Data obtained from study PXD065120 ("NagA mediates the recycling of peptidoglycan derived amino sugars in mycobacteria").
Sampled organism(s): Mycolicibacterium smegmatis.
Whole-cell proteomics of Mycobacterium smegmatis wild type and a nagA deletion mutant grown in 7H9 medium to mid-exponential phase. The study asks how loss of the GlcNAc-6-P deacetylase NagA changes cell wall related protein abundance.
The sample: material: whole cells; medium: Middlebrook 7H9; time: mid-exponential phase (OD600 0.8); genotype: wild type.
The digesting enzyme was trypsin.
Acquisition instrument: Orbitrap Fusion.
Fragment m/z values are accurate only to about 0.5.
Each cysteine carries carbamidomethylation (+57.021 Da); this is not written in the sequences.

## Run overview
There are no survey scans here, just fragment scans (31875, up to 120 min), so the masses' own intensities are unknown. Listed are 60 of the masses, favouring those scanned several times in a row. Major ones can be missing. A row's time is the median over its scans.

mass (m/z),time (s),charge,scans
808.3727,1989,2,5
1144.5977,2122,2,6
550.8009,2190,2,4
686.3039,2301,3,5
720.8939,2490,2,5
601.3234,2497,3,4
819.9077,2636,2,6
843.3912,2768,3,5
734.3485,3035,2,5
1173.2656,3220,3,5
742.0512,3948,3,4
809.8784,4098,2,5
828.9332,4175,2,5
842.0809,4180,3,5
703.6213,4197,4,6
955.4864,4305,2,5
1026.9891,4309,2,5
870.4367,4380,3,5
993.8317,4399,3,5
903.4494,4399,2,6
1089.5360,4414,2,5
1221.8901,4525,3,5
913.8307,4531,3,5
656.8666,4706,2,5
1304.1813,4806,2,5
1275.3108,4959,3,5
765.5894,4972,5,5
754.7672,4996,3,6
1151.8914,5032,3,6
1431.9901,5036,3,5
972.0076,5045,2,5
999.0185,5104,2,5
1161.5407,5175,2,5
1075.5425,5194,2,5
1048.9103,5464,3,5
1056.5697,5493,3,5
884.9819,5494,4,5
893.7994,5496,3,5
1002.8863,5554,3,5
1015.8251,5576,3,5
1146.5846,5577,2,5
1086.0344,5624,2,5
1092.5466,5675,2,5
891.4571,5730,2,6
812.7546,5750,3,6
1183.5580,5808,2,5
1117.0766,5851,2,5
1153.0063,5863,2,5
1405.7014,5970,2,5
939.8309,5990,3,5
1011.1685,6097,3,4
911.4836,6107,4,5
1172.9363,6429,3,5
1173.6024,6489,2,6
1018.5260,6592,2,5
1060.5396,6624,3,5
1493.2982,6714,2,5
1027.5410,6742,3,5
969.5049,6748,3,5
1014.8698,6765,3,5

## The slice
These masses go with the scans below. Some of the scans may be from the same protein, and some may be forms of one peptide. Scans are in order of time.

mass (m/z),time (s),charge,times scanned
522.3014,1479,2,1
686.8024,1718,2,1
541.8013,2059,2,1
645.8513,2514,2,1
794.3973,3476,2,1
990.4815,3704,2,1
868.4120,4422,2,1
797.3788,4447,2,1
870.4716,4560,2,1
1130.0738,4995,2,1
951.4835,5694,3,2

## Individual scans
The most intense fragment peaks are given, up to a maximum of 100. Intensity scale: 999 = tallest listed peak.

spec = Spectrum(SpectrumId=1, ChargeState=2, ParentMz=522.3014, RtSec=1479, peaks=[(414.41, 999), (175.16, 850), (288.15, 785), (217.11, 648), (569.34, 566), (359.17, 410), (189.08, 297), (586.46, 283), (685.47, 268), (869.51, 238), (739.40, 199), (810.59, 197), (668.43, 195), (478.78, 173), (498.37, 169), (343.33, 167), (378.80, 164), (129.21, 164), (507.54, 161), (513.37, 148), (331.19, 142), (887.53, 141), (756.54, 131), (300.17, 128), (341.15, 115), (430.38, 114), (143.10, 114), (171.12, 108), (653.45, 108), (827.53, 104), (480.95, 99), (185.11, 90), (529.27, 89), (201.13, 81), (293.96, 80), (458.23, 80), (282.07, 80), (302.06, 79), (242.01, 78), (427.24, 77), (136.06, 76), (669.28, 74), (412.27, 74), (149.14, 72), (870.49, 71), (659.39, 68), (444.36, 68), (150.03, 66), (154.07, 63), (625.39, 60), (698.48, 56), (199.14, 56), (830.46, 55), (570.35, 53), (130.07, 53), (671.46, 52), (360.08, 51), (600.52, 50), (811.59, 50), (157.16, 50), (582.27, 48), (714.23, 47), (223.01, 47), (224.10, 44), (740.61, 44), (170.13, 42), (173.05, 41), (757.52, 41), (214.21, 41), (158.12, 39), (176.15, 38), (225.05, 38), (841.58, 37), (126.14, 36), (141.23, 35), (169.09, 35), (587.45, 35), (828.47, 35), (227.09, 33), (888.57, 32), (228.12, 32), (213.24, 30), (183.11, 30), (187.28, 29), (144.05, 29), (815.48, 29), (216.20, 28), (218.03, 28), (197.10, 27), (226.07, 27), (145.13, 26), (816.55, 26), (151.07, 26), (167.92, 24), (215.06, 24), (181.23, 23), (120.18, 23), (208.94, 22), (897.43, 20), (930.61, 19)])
What each peak is: 175.16 -> y1 +R | 444.36 -> y3 +LR | 586.46 -> y5 +AA | 293.96 -> y5++ | 685.47 -> y6 +V | 343.33 -> y6++ | 756.54 -> y7 +A | 378.80 -> y7++ | 827.53 -> y8 +A | 414.41 -> y8++ | 478.78 -> y9++ +E | 217.11 -> b2 +SE | 288.15 -> b3 +A | 359.17 -> b4 +A | 458.23 -> b5 +V | 529.27 -> b6 +A | 869.51 -> b9 +ALR | 157.16 -> y1-H2O | 498.37 -> y4-NH3 | 569.34 -> y5-NH3 | 668.43 -> y6-NH3 | 199.14 -> b2-H2O | 341.15 -> b4-H2O | 582.27 -> b7-H2O | 189.08 -> a2 | 331.19 -> y2 or a4 | 513.37 -> precursor-H2O++ | 360.08 -> b4 13C | 570.35 -> y5-NH3 13C | 587.45 -> y5 13C | 669.28 -> y6-NH3 13C | 757.52 -> y7 13C | 828.47 -> y8 13C | 870.49 -> b9 13C
Rank 1: SEAAVAALRR (near certain)

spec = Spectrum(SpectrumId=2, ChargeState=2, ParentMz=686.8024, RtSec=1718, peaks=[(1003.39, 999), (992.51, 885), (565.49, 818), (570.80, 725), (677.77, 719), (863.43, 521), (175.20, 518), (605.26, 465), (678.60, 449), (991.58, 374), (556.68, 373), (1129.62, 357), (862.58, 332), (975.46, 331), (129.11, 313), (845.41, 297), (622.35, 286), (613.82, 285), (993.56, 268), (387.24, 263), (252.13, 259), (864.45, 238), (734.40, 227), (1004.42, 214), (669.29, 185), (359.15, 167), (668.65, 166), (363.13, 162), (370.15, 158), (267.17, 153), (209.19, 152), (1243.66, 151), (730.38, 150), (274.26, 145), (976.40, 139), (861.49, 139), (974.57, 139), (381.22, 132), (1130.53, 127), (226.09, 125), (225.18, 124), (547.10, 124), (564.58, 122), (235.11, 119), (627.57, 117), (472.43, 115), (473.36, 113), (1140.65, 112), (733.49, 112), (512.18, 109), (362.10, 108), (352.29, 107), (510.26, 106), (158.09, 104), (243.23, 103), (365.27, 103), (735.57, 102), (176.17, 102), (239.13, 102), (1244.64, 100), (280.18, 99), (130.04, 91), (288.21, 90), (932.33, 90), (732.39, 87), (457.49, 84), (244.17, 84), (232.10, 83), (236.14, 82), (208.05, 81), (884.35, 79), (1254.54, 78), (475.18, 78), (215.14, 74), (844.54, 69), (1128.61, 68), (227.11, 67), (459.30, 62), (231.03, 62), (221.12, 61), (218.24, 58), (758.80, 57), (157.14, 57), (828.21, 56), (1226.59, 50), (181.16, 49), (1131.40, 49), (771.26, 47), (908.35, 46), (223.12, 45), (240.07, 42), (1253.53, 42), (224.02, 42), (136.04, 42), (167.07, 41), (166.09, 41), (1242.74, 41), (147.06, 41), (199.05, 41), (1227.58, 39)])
What each peak is: 387.24 -> b3 +RDD | 730.38 -> b6 +LDD | 845.41 -> b7 +D | 932.33 -> b8 +S | 1003.39 -> b9 +A | 1140.65 -> b10 +H | 570.80 -> b10++ | 1253.53 -> b11 +L | 215.14 -> y2-H2O | 352.29 -> y3-H2O | 510.26 -> y5-H2O | 828.21 -> b7-NH3 | 129.11 -> a1 | 359.15 -> a3 | 472.43 -> a4 | 370.15 -> b3-NH3 or y3 | 677.77 -> precursor-H2O++ | 1004.42 -> b9 13C
Rank 1: RDDLDDDSAHLT (near certain)

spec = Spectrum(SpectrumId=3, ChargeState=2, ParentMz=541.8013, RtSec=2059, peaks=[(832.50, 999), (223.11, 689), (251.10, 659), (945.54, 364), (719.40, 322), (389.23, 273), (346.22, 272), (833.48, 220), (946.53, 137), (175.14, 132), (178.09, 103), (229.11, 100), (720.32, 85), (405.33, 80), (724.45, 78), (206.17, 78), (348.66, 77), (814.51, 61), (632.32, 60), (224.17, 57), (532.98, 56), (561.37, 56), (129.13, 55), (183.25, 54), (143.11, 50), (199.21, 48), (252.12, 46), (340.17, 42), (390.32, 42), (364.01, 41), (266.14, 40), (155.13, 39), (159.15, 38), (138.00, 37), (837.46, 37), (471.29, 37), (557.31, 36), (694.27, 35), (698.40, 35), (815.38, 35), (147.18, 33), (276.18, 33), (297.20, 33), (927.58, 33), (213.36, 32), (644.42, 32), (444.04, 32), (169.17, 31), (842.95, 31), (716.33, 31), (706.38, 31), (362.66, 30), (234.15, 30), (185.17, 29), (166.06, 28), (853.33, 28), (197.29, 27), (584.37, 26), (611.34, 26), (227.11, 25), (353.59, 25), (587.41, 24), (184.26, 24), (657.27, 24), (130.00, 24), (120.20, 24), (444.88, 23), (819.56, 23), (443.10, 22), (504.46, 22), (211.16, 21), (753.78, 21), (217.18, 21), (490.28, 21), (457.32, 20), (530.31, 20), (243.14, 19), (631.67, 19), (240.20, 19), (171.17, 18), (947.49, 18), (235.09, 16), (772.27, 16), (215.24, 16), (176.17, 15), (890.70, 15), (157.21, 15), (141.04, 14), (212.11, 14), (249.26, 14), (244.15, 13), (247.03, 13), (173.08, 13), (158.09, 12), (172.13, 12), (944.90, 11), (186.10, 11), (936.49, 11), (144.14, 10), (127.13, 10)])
What each peak is: 175.14 -> y1 +R | 276.18 -> y2 +T | 389.23 -> y3 +L | 632.32 -> y6 +AGD | 719.40 -> y7 +S | 832.50 -> y8 +L | 945.54 -> y9 +L | 251.10 -> b2 +HL | 694.27 -> b7 | 814.51 -> y8-H2O | 927.58 -> y9-H2O | 346.22 -> b3-H2O | 223.11 -> a2 | 390.32 -> y3 13C | 720.32 -> y7 13C | 833.48 -> y8 13C | 946.53 -> y9 13C
Rank 1: HLLSAGDLTR (near certain)

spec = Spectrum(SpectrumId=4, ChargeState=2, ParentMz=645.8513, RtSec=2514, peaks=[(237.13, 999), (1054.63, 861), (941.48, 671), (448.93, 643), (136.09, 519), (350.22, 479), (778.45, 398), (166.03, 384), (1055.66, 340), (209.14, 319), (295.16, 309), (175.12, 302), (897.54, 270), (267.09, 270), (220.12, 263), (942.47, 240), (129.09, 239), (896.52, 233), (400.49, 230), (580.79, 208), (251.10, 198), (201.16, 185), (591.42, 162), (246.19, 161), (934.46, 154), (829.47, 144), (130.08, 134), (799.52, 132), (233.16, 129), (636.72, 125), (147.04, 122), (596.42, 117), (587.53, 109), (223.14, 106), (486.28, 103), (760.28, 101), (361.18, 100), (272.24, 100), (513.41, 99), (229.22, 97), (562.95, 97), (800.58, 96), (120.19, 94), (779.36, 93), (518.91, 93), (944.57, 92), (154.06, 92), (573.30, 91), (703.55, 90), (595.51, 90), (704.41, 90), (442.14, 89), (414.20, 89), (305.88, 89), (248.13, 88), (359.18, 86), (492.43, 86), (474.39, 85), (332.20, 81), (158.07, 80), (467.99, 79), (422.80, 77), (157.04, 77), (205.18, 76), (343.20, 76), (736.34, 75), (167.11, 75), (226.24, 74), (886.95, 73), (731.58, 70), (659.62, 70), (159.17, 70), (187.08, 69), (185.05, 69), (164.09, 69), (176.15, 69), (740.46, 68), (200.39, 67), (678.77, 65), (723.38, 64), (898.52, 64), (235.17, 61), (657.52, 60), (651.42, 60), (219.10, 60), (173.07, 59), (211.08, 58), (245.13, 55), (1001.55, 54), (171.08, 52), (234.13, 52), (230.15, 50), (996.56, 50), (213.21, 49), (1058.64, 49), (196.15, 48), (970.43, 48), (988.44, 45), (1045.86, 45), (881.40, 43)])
What each peak is: 175.12 -> y1 +R | 361.18 -> y6++ | 778.45 -> y7 +G | 941.48 -> y8 +Y | 1054.63 -> y9 +L | 596.42 -> y10++ +H | 237.13 -> b2 +VH | 350.22 -> b3 +L | 513.41 -> b4 +Y | 157.04 -> y1-H2O | 158.07 -> y1-NH3 | 219.10 -> b2-H2O | 332.20 -> b3-H2O | 209.14 -> a2 | 636.72 -> precursor-H2O++ | 136.09 -> Y immonium | 779.36 -> y7 13C | 942.47 -> y8 13C | 1055.66 -> y9 13C
Rank 1: VHLYGGYNVIR (near certain)

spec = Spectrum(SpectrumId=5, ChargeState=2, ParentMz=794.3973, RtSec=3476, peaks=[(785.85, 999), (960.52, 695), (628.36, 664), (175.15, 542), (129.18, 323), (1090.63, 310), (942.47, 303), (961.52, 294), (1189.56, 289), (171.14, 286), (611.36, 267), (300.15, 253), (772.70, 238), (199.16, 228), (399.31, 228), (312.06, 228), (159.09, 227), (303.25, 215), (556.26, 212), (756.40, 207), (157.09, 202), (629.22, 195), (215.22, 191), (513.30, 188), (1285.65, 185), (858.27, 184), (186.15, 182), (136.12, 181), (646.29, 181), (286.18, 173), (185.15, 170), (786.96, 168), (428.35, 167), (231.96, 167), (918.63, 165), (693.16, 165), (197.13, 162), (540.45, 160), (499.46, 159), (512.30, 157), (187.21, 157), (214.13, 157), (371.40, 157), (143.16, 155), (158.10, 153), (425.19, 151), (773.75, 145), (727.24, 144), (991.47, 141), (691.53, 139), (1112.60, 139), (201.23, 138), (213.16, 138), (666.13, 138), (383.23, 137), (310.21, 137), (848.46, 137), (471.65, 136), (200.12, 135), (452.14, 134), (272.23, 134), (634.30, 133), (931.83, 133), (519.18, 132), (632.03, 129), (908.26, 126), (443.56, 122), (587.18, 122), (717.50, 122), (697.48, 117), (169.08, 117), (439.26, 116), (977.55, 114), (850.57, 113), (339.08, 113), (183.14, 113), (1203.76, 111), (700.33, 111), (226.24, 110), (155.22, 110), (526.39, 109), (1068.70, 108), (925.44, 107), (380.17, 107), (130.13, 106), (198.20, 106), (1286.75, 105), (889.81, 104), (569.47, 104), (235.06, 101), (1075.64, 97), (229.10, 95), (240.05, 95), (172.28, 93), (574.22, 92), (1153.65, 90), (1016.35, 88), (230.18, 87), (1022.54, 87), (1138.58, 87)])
What each peak is: 175.15 -> y1 +R | 303.25 -> y3 +AG | 646.29 -> y6 +LTE | 960.52 -> y10 | 1075.64 -> y11 +D | 214.13 -> b2 +RG | 513.30 -> b4 +WL | 628.36 -> b5 +D | 756.40 -> b7 +GA | 942.47 -> b9 +GE | 1285.65 -> b12 +LTE | 157.09 -> y1-H2O | 286.18 -> y3-NH3 | 197.13 -> b2-NH3 | 383.23 -> b3-NH3 | 611.36 -> b5-NH3 | 925.44 -> b9-NH3 | 1138.58 -> b11-H2O | 129.18 -> a1 | 186.15 -> a2 | 785.85 -> precursor-H2O++ | 159.09 -> W immonium | 629.22 -> b5 13C | 961.52 -> y10 13C | 1286.75 -> b12 13C
Rank 1: RGWLDGAGELTEAGR (near certain)

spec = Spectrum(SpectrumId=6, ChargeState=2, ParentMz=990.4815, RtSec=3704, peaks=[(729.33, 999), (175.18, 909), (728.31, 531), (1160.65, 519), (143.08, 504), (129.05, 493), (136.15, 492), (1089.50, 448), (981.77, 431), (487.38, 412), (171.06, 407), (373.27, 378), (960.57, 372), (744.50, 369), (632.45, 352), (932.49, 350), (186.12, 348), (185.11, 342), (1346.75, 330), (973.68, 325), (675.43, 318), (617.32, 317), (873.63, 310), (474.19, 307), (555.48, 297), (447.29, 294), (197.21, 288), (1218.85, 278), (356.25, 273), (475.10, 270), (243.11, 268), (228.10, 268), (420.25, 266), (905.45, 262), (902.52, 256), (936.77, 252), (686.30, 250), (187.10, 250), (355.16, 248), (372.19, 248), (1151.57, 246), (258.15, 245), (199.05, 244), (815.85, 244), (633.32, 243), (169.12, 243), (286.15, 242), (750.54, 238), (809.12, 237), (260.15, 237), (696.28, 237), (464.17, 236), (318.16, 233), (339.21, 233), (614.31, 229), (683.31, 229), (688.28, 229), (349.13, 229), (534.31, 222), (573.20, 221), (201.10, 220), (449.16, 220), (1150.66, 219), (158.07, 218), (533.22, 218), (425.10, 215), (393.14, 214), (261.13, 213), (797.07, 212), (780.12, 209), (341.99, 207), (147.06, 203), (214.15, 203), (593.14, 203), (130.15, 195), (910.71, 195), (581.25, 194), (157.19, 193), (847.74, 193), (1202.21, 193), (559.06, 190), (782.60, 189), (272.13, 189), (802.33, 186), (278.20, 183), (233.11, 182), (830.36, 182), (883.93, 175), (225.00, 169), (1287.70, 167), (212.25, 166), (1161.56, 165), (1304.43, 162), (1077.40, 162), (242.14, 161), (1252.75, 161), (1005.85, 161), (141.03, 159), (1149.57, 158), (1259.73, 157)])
What each peak is: 147.06 -> y1 +K | 260.15 -> y2 +I | 373.27 -> y3 +I | 487.38 -> y4 +N | 744.50 -> y7 +GAE | 873.63 -> y8 +E | 960.57 -> y9 +S | 1160.65 -> y11 +AE | 1259.73 -> y12 +V | 1346.75 -> y13 +S | 905.45 -> y17++ | 171.06 -> b2 +AV | 242.14 -> b3 +A | 356.25 -> b4 +N | 339.21 -> b4-NH3 | 617.32 -> b6-NH3 | 143.08 -> a2 | 214.15 -> a3 | 1089.50 -> y10 or b11-H2O | 981.77 -> precursor-H2O++ | 136.15 -> Y immonium | 1161.56 -> y11 13C
Rank 1: AVANYDSVAESEGAENIIK (near certain)

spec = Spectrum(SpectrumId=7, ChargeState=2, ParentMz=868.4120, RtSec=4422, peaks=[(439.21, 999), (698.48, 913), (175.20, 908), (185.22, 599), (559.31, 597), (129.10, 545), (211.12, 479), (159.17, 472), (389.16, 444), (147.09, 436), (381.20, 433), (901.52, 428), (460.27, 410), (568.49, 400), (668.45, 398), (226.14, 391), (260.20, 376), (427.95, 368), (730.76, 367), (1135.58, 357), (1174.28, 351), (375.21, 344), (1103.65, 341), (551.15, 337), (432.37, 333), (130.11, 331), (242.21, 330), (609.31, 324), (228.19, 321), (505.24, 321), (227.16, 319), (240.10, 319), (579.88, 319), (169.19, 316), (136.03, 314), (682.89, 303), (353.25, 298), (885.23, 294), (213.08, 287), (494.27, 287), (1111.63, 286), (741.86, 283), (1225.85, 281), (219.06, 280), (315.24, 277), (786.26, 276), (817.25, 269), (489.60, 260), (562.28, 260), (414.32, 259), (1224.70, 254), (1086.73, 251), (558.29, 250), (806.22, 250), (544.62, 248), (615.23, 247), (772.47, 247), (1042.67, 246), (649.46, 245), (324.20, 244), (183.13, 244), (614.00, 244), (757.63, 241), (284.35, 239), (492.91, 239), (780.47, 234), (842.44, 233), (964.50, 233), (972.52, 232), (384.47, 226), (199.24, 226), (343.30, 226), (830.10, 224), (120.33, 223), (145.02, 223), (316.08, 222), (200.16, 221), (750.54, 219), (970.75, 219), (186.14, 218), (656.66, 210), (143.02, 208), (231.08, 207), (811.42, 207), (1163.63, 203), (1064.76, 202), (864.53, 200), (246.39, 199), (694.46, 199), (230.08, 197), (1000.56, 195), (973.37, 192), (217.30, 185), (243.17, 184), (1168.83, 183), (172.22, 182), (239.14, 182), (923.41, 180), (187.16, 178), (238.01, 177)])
What each peak is: 147.09 -> y1 +K | 260.20 -> y2 +I | 389.16 -> y3 +E | 460.27 -> y4 +A | 559.31 -> y5 +V | 901.52 -> y8 +DQV | 972.52 -> y9 +A | 1103.65 -> y10 +M | 562.28 -> b7 | 129.10 -> y1-H2O | 242.21 -> y2-H2O | 615.23 -> b8-H2O | 817.25 -> b10-H2O | 145.02 -> a2
Rank 1: DGTGSGSAMADQVVAEIK (near certain)

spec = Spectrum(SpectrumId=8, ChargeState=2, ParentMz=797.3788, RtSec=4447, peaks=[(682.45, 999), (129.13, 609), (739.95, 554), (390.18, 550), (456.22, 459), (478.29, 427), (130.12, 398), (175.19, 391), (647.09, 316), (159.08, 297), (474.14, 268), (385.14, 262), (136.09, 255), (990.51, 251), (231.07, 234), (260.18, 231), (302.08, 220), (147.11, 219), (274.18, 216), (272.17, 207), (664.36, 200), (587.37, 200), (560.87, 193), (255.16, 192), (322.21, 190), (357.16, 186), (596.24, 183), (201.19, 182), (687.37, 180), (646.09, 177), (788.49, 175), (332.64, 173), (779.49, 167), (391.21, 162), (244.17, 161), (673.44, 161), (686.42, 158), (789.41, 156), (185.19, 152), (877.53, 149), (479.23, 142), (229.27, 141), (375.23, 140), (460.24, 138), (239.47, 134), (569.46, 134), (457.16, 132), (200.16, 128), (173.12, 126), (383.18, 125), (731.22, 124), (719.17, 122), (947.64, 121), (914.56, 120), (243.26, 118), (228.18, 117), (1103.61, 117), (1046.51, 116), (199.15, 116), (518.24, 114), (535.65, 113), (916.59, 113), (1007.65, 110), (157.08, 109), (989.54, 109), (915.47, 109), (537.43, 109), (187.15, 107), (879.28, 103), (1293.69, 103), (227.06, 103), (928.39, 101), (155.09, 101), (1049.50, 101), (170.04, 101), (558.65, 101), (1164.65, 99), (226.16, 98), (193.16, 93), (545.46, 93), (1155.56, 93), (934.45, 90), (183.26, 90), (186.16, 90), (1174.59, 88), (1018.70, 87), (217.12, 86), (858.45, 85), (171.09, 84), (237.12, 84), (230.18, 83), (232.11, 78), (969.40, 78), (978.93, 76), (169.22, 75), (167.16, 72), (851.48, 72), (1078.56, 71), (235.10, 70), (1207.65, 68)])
What each peak is: 175.19 -> y1 +R | 322.21 -> y2 +F | 478.29 -> y3 +R | 664.36 -> y5 +AD | 779.49 -> y6 +D | 1007.65 -> y8 +LD | 560.87 -> y9++ +I | 647.09 -> y11++ +TA | 682.45 -> y12++ +A | 739.95 -> y13++ +D | 231.07 -> b2 +DD | 302.08 -> b3 +A | 474.14 -> b5 +TA | 587.37 -> b6 +I | 157.08 -> y1-H2O | 460.24 -> y3-H2O | 990.51 -> y8-NH3 | 1174.59 -> y10-NH3 | 385.14 -> b4-H2O | 456.22 -> b5-H2O | 274.18 -> a3 | 375.23 -> a4 | 788.49 -> precursor-H2O++ | 457.16 -> b5-H2O 13C | 479.23 -> y3 13C
Rank 1: DDATAILDDADRFR (near certain)

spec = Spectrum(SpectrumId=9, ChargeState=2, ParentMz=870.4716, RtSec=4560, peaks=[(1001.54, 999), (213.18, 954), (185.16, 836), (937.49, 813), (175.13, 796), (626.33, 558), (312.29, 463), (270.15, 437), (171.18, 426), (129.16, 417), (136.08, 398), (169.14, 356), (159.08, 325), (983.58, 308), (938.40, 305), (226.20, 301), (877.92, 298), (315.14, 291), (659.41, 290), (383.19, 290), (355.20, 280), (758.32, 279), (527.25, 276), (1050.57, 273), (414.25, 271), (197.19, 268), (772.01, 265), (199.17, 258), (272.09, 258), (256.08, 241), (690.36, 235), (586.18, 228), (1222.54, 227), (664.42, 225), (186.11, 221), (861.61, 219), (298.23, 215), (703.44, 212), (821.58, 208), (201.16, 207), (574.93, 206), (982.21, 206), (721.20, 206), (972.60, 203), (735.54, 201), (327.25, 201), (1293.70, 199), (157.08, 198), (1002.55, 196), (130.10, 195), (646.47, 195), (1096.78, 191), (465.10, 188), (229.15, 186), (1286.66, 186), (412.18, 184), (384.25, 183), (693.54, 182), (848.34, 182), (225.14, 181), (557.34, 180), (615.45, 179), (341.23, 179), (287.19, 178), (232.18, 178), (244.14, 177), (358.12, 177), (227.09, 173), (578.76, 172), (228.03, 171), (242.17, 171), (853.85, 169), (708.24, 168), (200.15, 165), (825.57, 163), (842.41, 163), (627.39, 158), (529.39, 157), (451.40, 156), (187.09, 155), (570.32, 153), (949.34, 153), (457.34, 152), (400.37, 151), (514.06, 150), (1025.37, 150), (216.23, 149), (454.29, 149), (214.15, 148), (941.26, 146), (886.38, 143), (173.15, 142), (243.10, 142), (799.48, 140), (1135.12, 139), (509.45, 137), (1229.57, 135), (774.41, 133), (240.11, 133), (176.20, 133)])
What each peak is: 175.13 -> y1 +R | 690.36 -> y6 | 1001.54 -> y9 +PVD | 1229.57 -> y11 +DI | 615.45 -> y11++ | 1286.66 -> y12 +G | 213.18 -> b2 +LV | 312.29 -> b3 +V | 383.19 -> b4 +A | 454.29 -> b5 +A | 626.33 -> b7 +GD | 1050.57 -> b11 | 157.08 -> y1-H2O | 270.15 -> y2-H2O | 327.25 -> y3-H2O | 185.16 -> a2 | 355.20 -> a4 | 861.61 -> precursor-H2O++ | 627.39 -> b7 13C | 1002.55 -> y9 13C
Rank 1: LVVAAGDIPVDTPM[Oxidation]GLR (near certain)

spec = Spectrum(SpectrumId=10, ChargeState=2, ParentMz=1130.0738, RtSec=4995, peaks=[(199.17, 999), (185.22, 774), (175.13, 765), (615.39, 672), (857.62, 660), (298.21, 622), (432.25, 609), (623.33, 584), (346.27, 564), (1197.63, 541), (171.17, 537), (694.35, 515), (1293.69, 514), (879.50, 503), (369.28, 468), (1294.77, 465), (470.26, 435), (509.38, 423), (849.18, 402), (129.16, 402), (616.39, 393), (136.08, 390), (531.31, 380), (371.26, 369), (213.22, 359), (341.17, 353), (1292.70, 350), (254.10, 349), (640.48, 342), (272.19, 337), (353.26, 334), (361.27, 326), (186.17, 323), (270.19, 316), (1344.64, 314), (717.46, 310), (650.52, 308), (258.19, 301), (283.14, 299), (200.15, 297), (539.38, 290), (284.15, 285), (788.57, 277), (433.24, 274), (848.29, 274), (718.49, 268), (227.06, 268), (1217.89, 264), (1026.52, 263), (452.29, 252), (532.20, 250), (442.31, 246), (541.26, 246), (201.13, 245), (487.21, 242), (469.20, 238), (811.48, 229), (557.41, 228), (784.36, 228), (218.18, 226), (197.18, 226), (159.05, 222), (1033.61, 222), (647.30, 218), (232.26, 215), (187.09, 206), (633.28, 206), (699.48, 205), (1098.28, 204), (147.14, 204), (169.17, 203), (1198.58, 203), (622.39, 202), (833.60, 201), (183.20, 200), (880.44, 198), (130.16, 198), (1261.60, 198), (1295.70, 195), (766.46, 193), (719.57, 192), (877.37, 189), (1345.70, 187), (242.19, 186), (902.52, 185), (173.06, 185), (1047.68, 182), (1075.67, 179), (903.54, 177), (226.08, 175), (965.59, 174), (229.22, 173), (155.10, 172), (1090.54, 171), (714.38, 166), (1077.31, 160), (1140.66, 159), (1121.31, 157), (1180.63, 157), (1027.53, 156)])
What each peak is: 147.14 -> y1 +K | 218.18 -> y2 +A | 346.27 -> y4 +GA | 509.38 -> y5 +Y | 623.33 -> y6 +N | 694.35 -> y7 +A | 879.50 -> y9 +GQ | 1026.52 -> y10 +F | 1140.66 -> y11 +N | 1197.63 -> y12 +G | 1344.64 -> y13 +F | 199.17 -> b2 +VV | 298.21 -> b3 +V | 369.28 -> b4 +A | 470.26 -> b5 +T | 557.41 -> b6 +S | 129.16 -> y1-H2O | 452.29 -> b5-H2O | 539.38 -> b6-H2O | 640.48 -> b7-H2O | 784.36 -> b9-H2O | 171.17 -> a2 | 270.19 -> a3 | 442.31 -> a5 | 717.46 -> a8 | 1121.31 -> precursor-H2O++ | 136.08 -> Y immonium | 880.44 -> y9 13C | 1027.53 -> y10 13C | 1198.58 -> y12 13C | 1345.70 -> y13 13C
Rank 1: VVVATSTSGLFGNFGQANYGAAK (near certain)

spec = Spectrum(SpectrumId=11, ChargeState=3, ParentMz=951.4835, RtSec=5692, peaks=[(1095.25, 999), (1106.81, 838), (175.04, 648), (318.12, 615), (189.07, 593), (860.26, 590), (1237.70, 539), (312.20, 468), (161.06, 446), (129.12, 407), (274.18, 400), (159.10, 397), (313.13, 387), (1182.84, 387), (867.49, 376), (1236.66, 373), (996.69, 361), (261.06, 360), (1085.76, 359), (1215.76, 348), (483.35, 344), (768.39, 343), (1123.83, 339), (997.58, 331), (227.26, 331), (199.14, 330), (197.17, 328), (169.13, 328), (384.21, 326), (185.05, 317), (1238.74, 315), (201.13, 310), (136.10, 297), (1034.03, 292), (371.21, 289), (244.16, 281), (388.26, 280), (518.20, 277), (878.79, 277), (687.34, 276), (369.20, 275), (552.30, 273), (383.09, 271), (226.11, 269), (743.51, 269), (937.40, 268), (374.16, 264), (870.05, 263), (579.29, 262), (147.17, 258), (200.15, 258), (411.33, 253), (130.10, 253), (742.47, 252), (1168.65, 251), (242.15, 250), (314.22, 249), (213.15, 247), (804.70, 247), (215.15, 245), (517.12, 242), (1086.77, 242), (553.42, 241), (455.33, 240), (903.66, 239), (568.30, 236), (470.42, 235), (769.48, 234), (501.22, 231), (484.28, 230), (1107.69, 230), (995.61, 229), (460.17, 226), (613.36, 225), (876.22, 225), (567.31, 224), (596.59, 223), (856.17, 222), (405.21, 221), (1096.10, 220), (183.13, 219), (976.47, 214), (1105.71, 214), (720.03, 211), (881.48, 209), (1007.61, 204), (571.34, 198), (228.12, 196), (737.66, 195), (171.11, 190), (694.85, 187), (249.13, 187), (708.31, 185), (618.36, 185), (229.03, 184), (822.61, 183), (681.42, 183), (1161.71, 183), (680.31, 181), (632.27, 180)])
What each peak is: 175.04 -> y1 +R | 274.18 -> y2 +V | 411.33 -> y3 +H | 567.31 -> y5 +GV | 681.42 -> y6 +N | 768.39 -> y7 +S | 867.49 -> y8 +V | 995.61 -> y9 +Q | 1236.66 -> y11 +LQ | 860.26 -> y16++ | 903.66 -> y17++ +S | 996.69 -> y19++ +AD | 189.07 -> b2 +GM | 318.12 -> b3 +E | 518.20 -> b5 +IS | 680.31 -> b13++ | 171.11 -> b2-H2O | 1034.03 -> b20-H2O++ | 161.06 -> a2
Rank 1: GMEISFPVADSPQSAVLQQVSNGVHVR (near certain)

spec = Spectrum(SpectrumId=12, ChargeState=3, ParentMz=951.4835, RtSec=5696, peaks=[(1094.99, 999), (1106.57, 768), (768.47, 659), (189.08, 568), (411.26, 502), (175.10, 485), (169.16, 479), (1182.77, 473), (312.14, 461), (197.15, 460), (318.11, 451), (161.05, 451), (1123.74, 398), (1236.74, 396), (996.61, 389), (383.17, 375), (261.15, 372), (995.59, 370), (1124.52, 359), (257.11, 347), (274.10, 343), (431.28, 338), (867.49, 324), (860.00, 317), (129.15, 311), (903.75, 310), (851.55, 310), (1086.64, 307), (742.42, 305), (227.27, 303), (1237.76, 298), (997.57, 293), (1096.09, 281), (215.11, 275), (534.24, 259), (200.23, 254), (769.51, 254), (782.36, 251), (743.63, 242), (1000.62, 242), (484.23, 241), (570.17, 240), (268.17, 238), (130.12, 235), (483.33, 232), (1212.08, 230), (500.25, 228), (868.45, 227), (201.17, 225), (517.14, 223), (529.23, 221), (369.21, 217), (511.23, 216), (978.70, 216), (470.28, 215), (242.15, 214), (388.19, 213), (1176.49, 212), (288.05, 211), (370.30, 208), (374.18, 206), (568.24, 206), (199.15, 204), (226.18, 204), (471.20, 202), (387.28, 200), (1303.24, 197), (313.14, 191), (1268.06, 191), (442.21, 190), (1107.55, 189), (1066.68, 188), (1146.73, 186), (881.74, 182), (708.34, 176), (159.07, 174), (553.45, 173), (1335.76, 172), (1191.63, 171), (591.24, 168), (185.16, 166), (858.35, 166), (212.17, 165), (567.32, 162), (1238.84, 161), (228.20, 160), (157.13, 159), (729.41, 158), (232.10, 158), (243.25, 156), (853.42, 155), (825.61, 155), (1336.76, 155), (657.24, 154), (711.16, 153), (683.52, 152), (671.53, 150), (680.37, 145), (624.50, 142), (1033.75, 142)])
Same precursor as scan 11 and at about the same time. The peaks in common include that scan's y5, y7, y8, y9, y11, y16++, y17++ and y19++.
What each peak is: 175.10 -> y1 +R | 274.10 -> y2 +V | 411.26 -> y3 +H | 567.32 -> y5 +GV | 768.47 -> y7 +SN | 867.49 -> y8 +V | 995.59 -> y9 +Q | 1123.74 -> y10 +Q | 1236.74 -> y11 +L | 1335.76 -> y12 +V | 860.00 -> y16++ | 903.75 -> y17++ +S | 996.61 -> y19++ +AD | 1094.99 -> y21++ +PV | 189.08 -> b2 +GM | 318.11 -> b3 +E | 431.28 -> b4 +I | 680.37 -> b13++ | 1086.64 -> b21++ | 157.13 -> y1-H2O | 500.25 -> b5-H2O | 671.53 -> b13-H2O++ | 161.05 -> a2 | 1106.57 -> y10-NH3 or a11 | 769.51 -> y7 13C | 868.45 -> y8 13C | 1237.76 -> y11 13C | 1336.76 -> y12 13C
Rank 1: GMEISFPVADSPQSAVLQQVSNGVHVR (near certain)

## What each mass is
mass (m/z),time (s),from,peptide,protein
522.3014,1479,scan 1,SEAAVAALRR,SalK (A0QXC6)
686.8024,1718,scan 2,RDDLDDDSAHLT,SalK (A0QXC6)
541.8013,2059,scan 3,HLLSAGDLTR,pyrB
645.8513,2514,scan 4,VHLYGGYNVIR,Short-chain dehydrogenase/reductase SDR (I7F4L2)
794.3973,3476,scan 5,RGWLDGAGELTEAGR,SalK (A0QXC6)
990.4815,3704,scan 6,AVANYDSVAESEGAENIIK,Short-chain dehydrogenase/reductase SDR (I7F4L2)
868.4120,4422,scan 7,DGTGSGSAMADQVVAEIK,Short-chain dehydrogenase/reductase SDR (I7F4L2)
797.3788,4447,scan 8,DDATAILDDADRFR,pyrB
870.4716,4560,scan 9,LVVAAGDIPVDTPM[Oxidation]GLR,SalK (A0QXC6)
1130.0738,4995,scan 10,VVVATSTSGLFGNFGQANYGAAK,Short-chain dehydrogenase/reductase SDR (I7F4L2)
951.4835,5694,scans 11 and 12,GMEISFPVADSPQSAVLQQVSNGVHVR,pyrB

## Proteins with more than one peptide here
- Scans 1, 2, 5 and 9: 4 peptides of SalK (MSMEG_3253, A0QXC6). These scans cover residues 93-102, 214-228 and 267-295 of its 295 residues.
- Scans 3, 8, 11 and 12: 3 peptides of Aspartate carbamoyltransferase catalytic subunit (pyrB, A0QWS1). These scans cover residues 5-28 and 274-300 of its 318 residues.
- Scans 4, 6, 7 and 10: 4 peptides of Short-chain dehydrogenase/reductase SDR (MSMEI_0093, I7F4L2). These scans cover residues 42-59, 65-83, 121-131 and 145-167 of its 287 residues.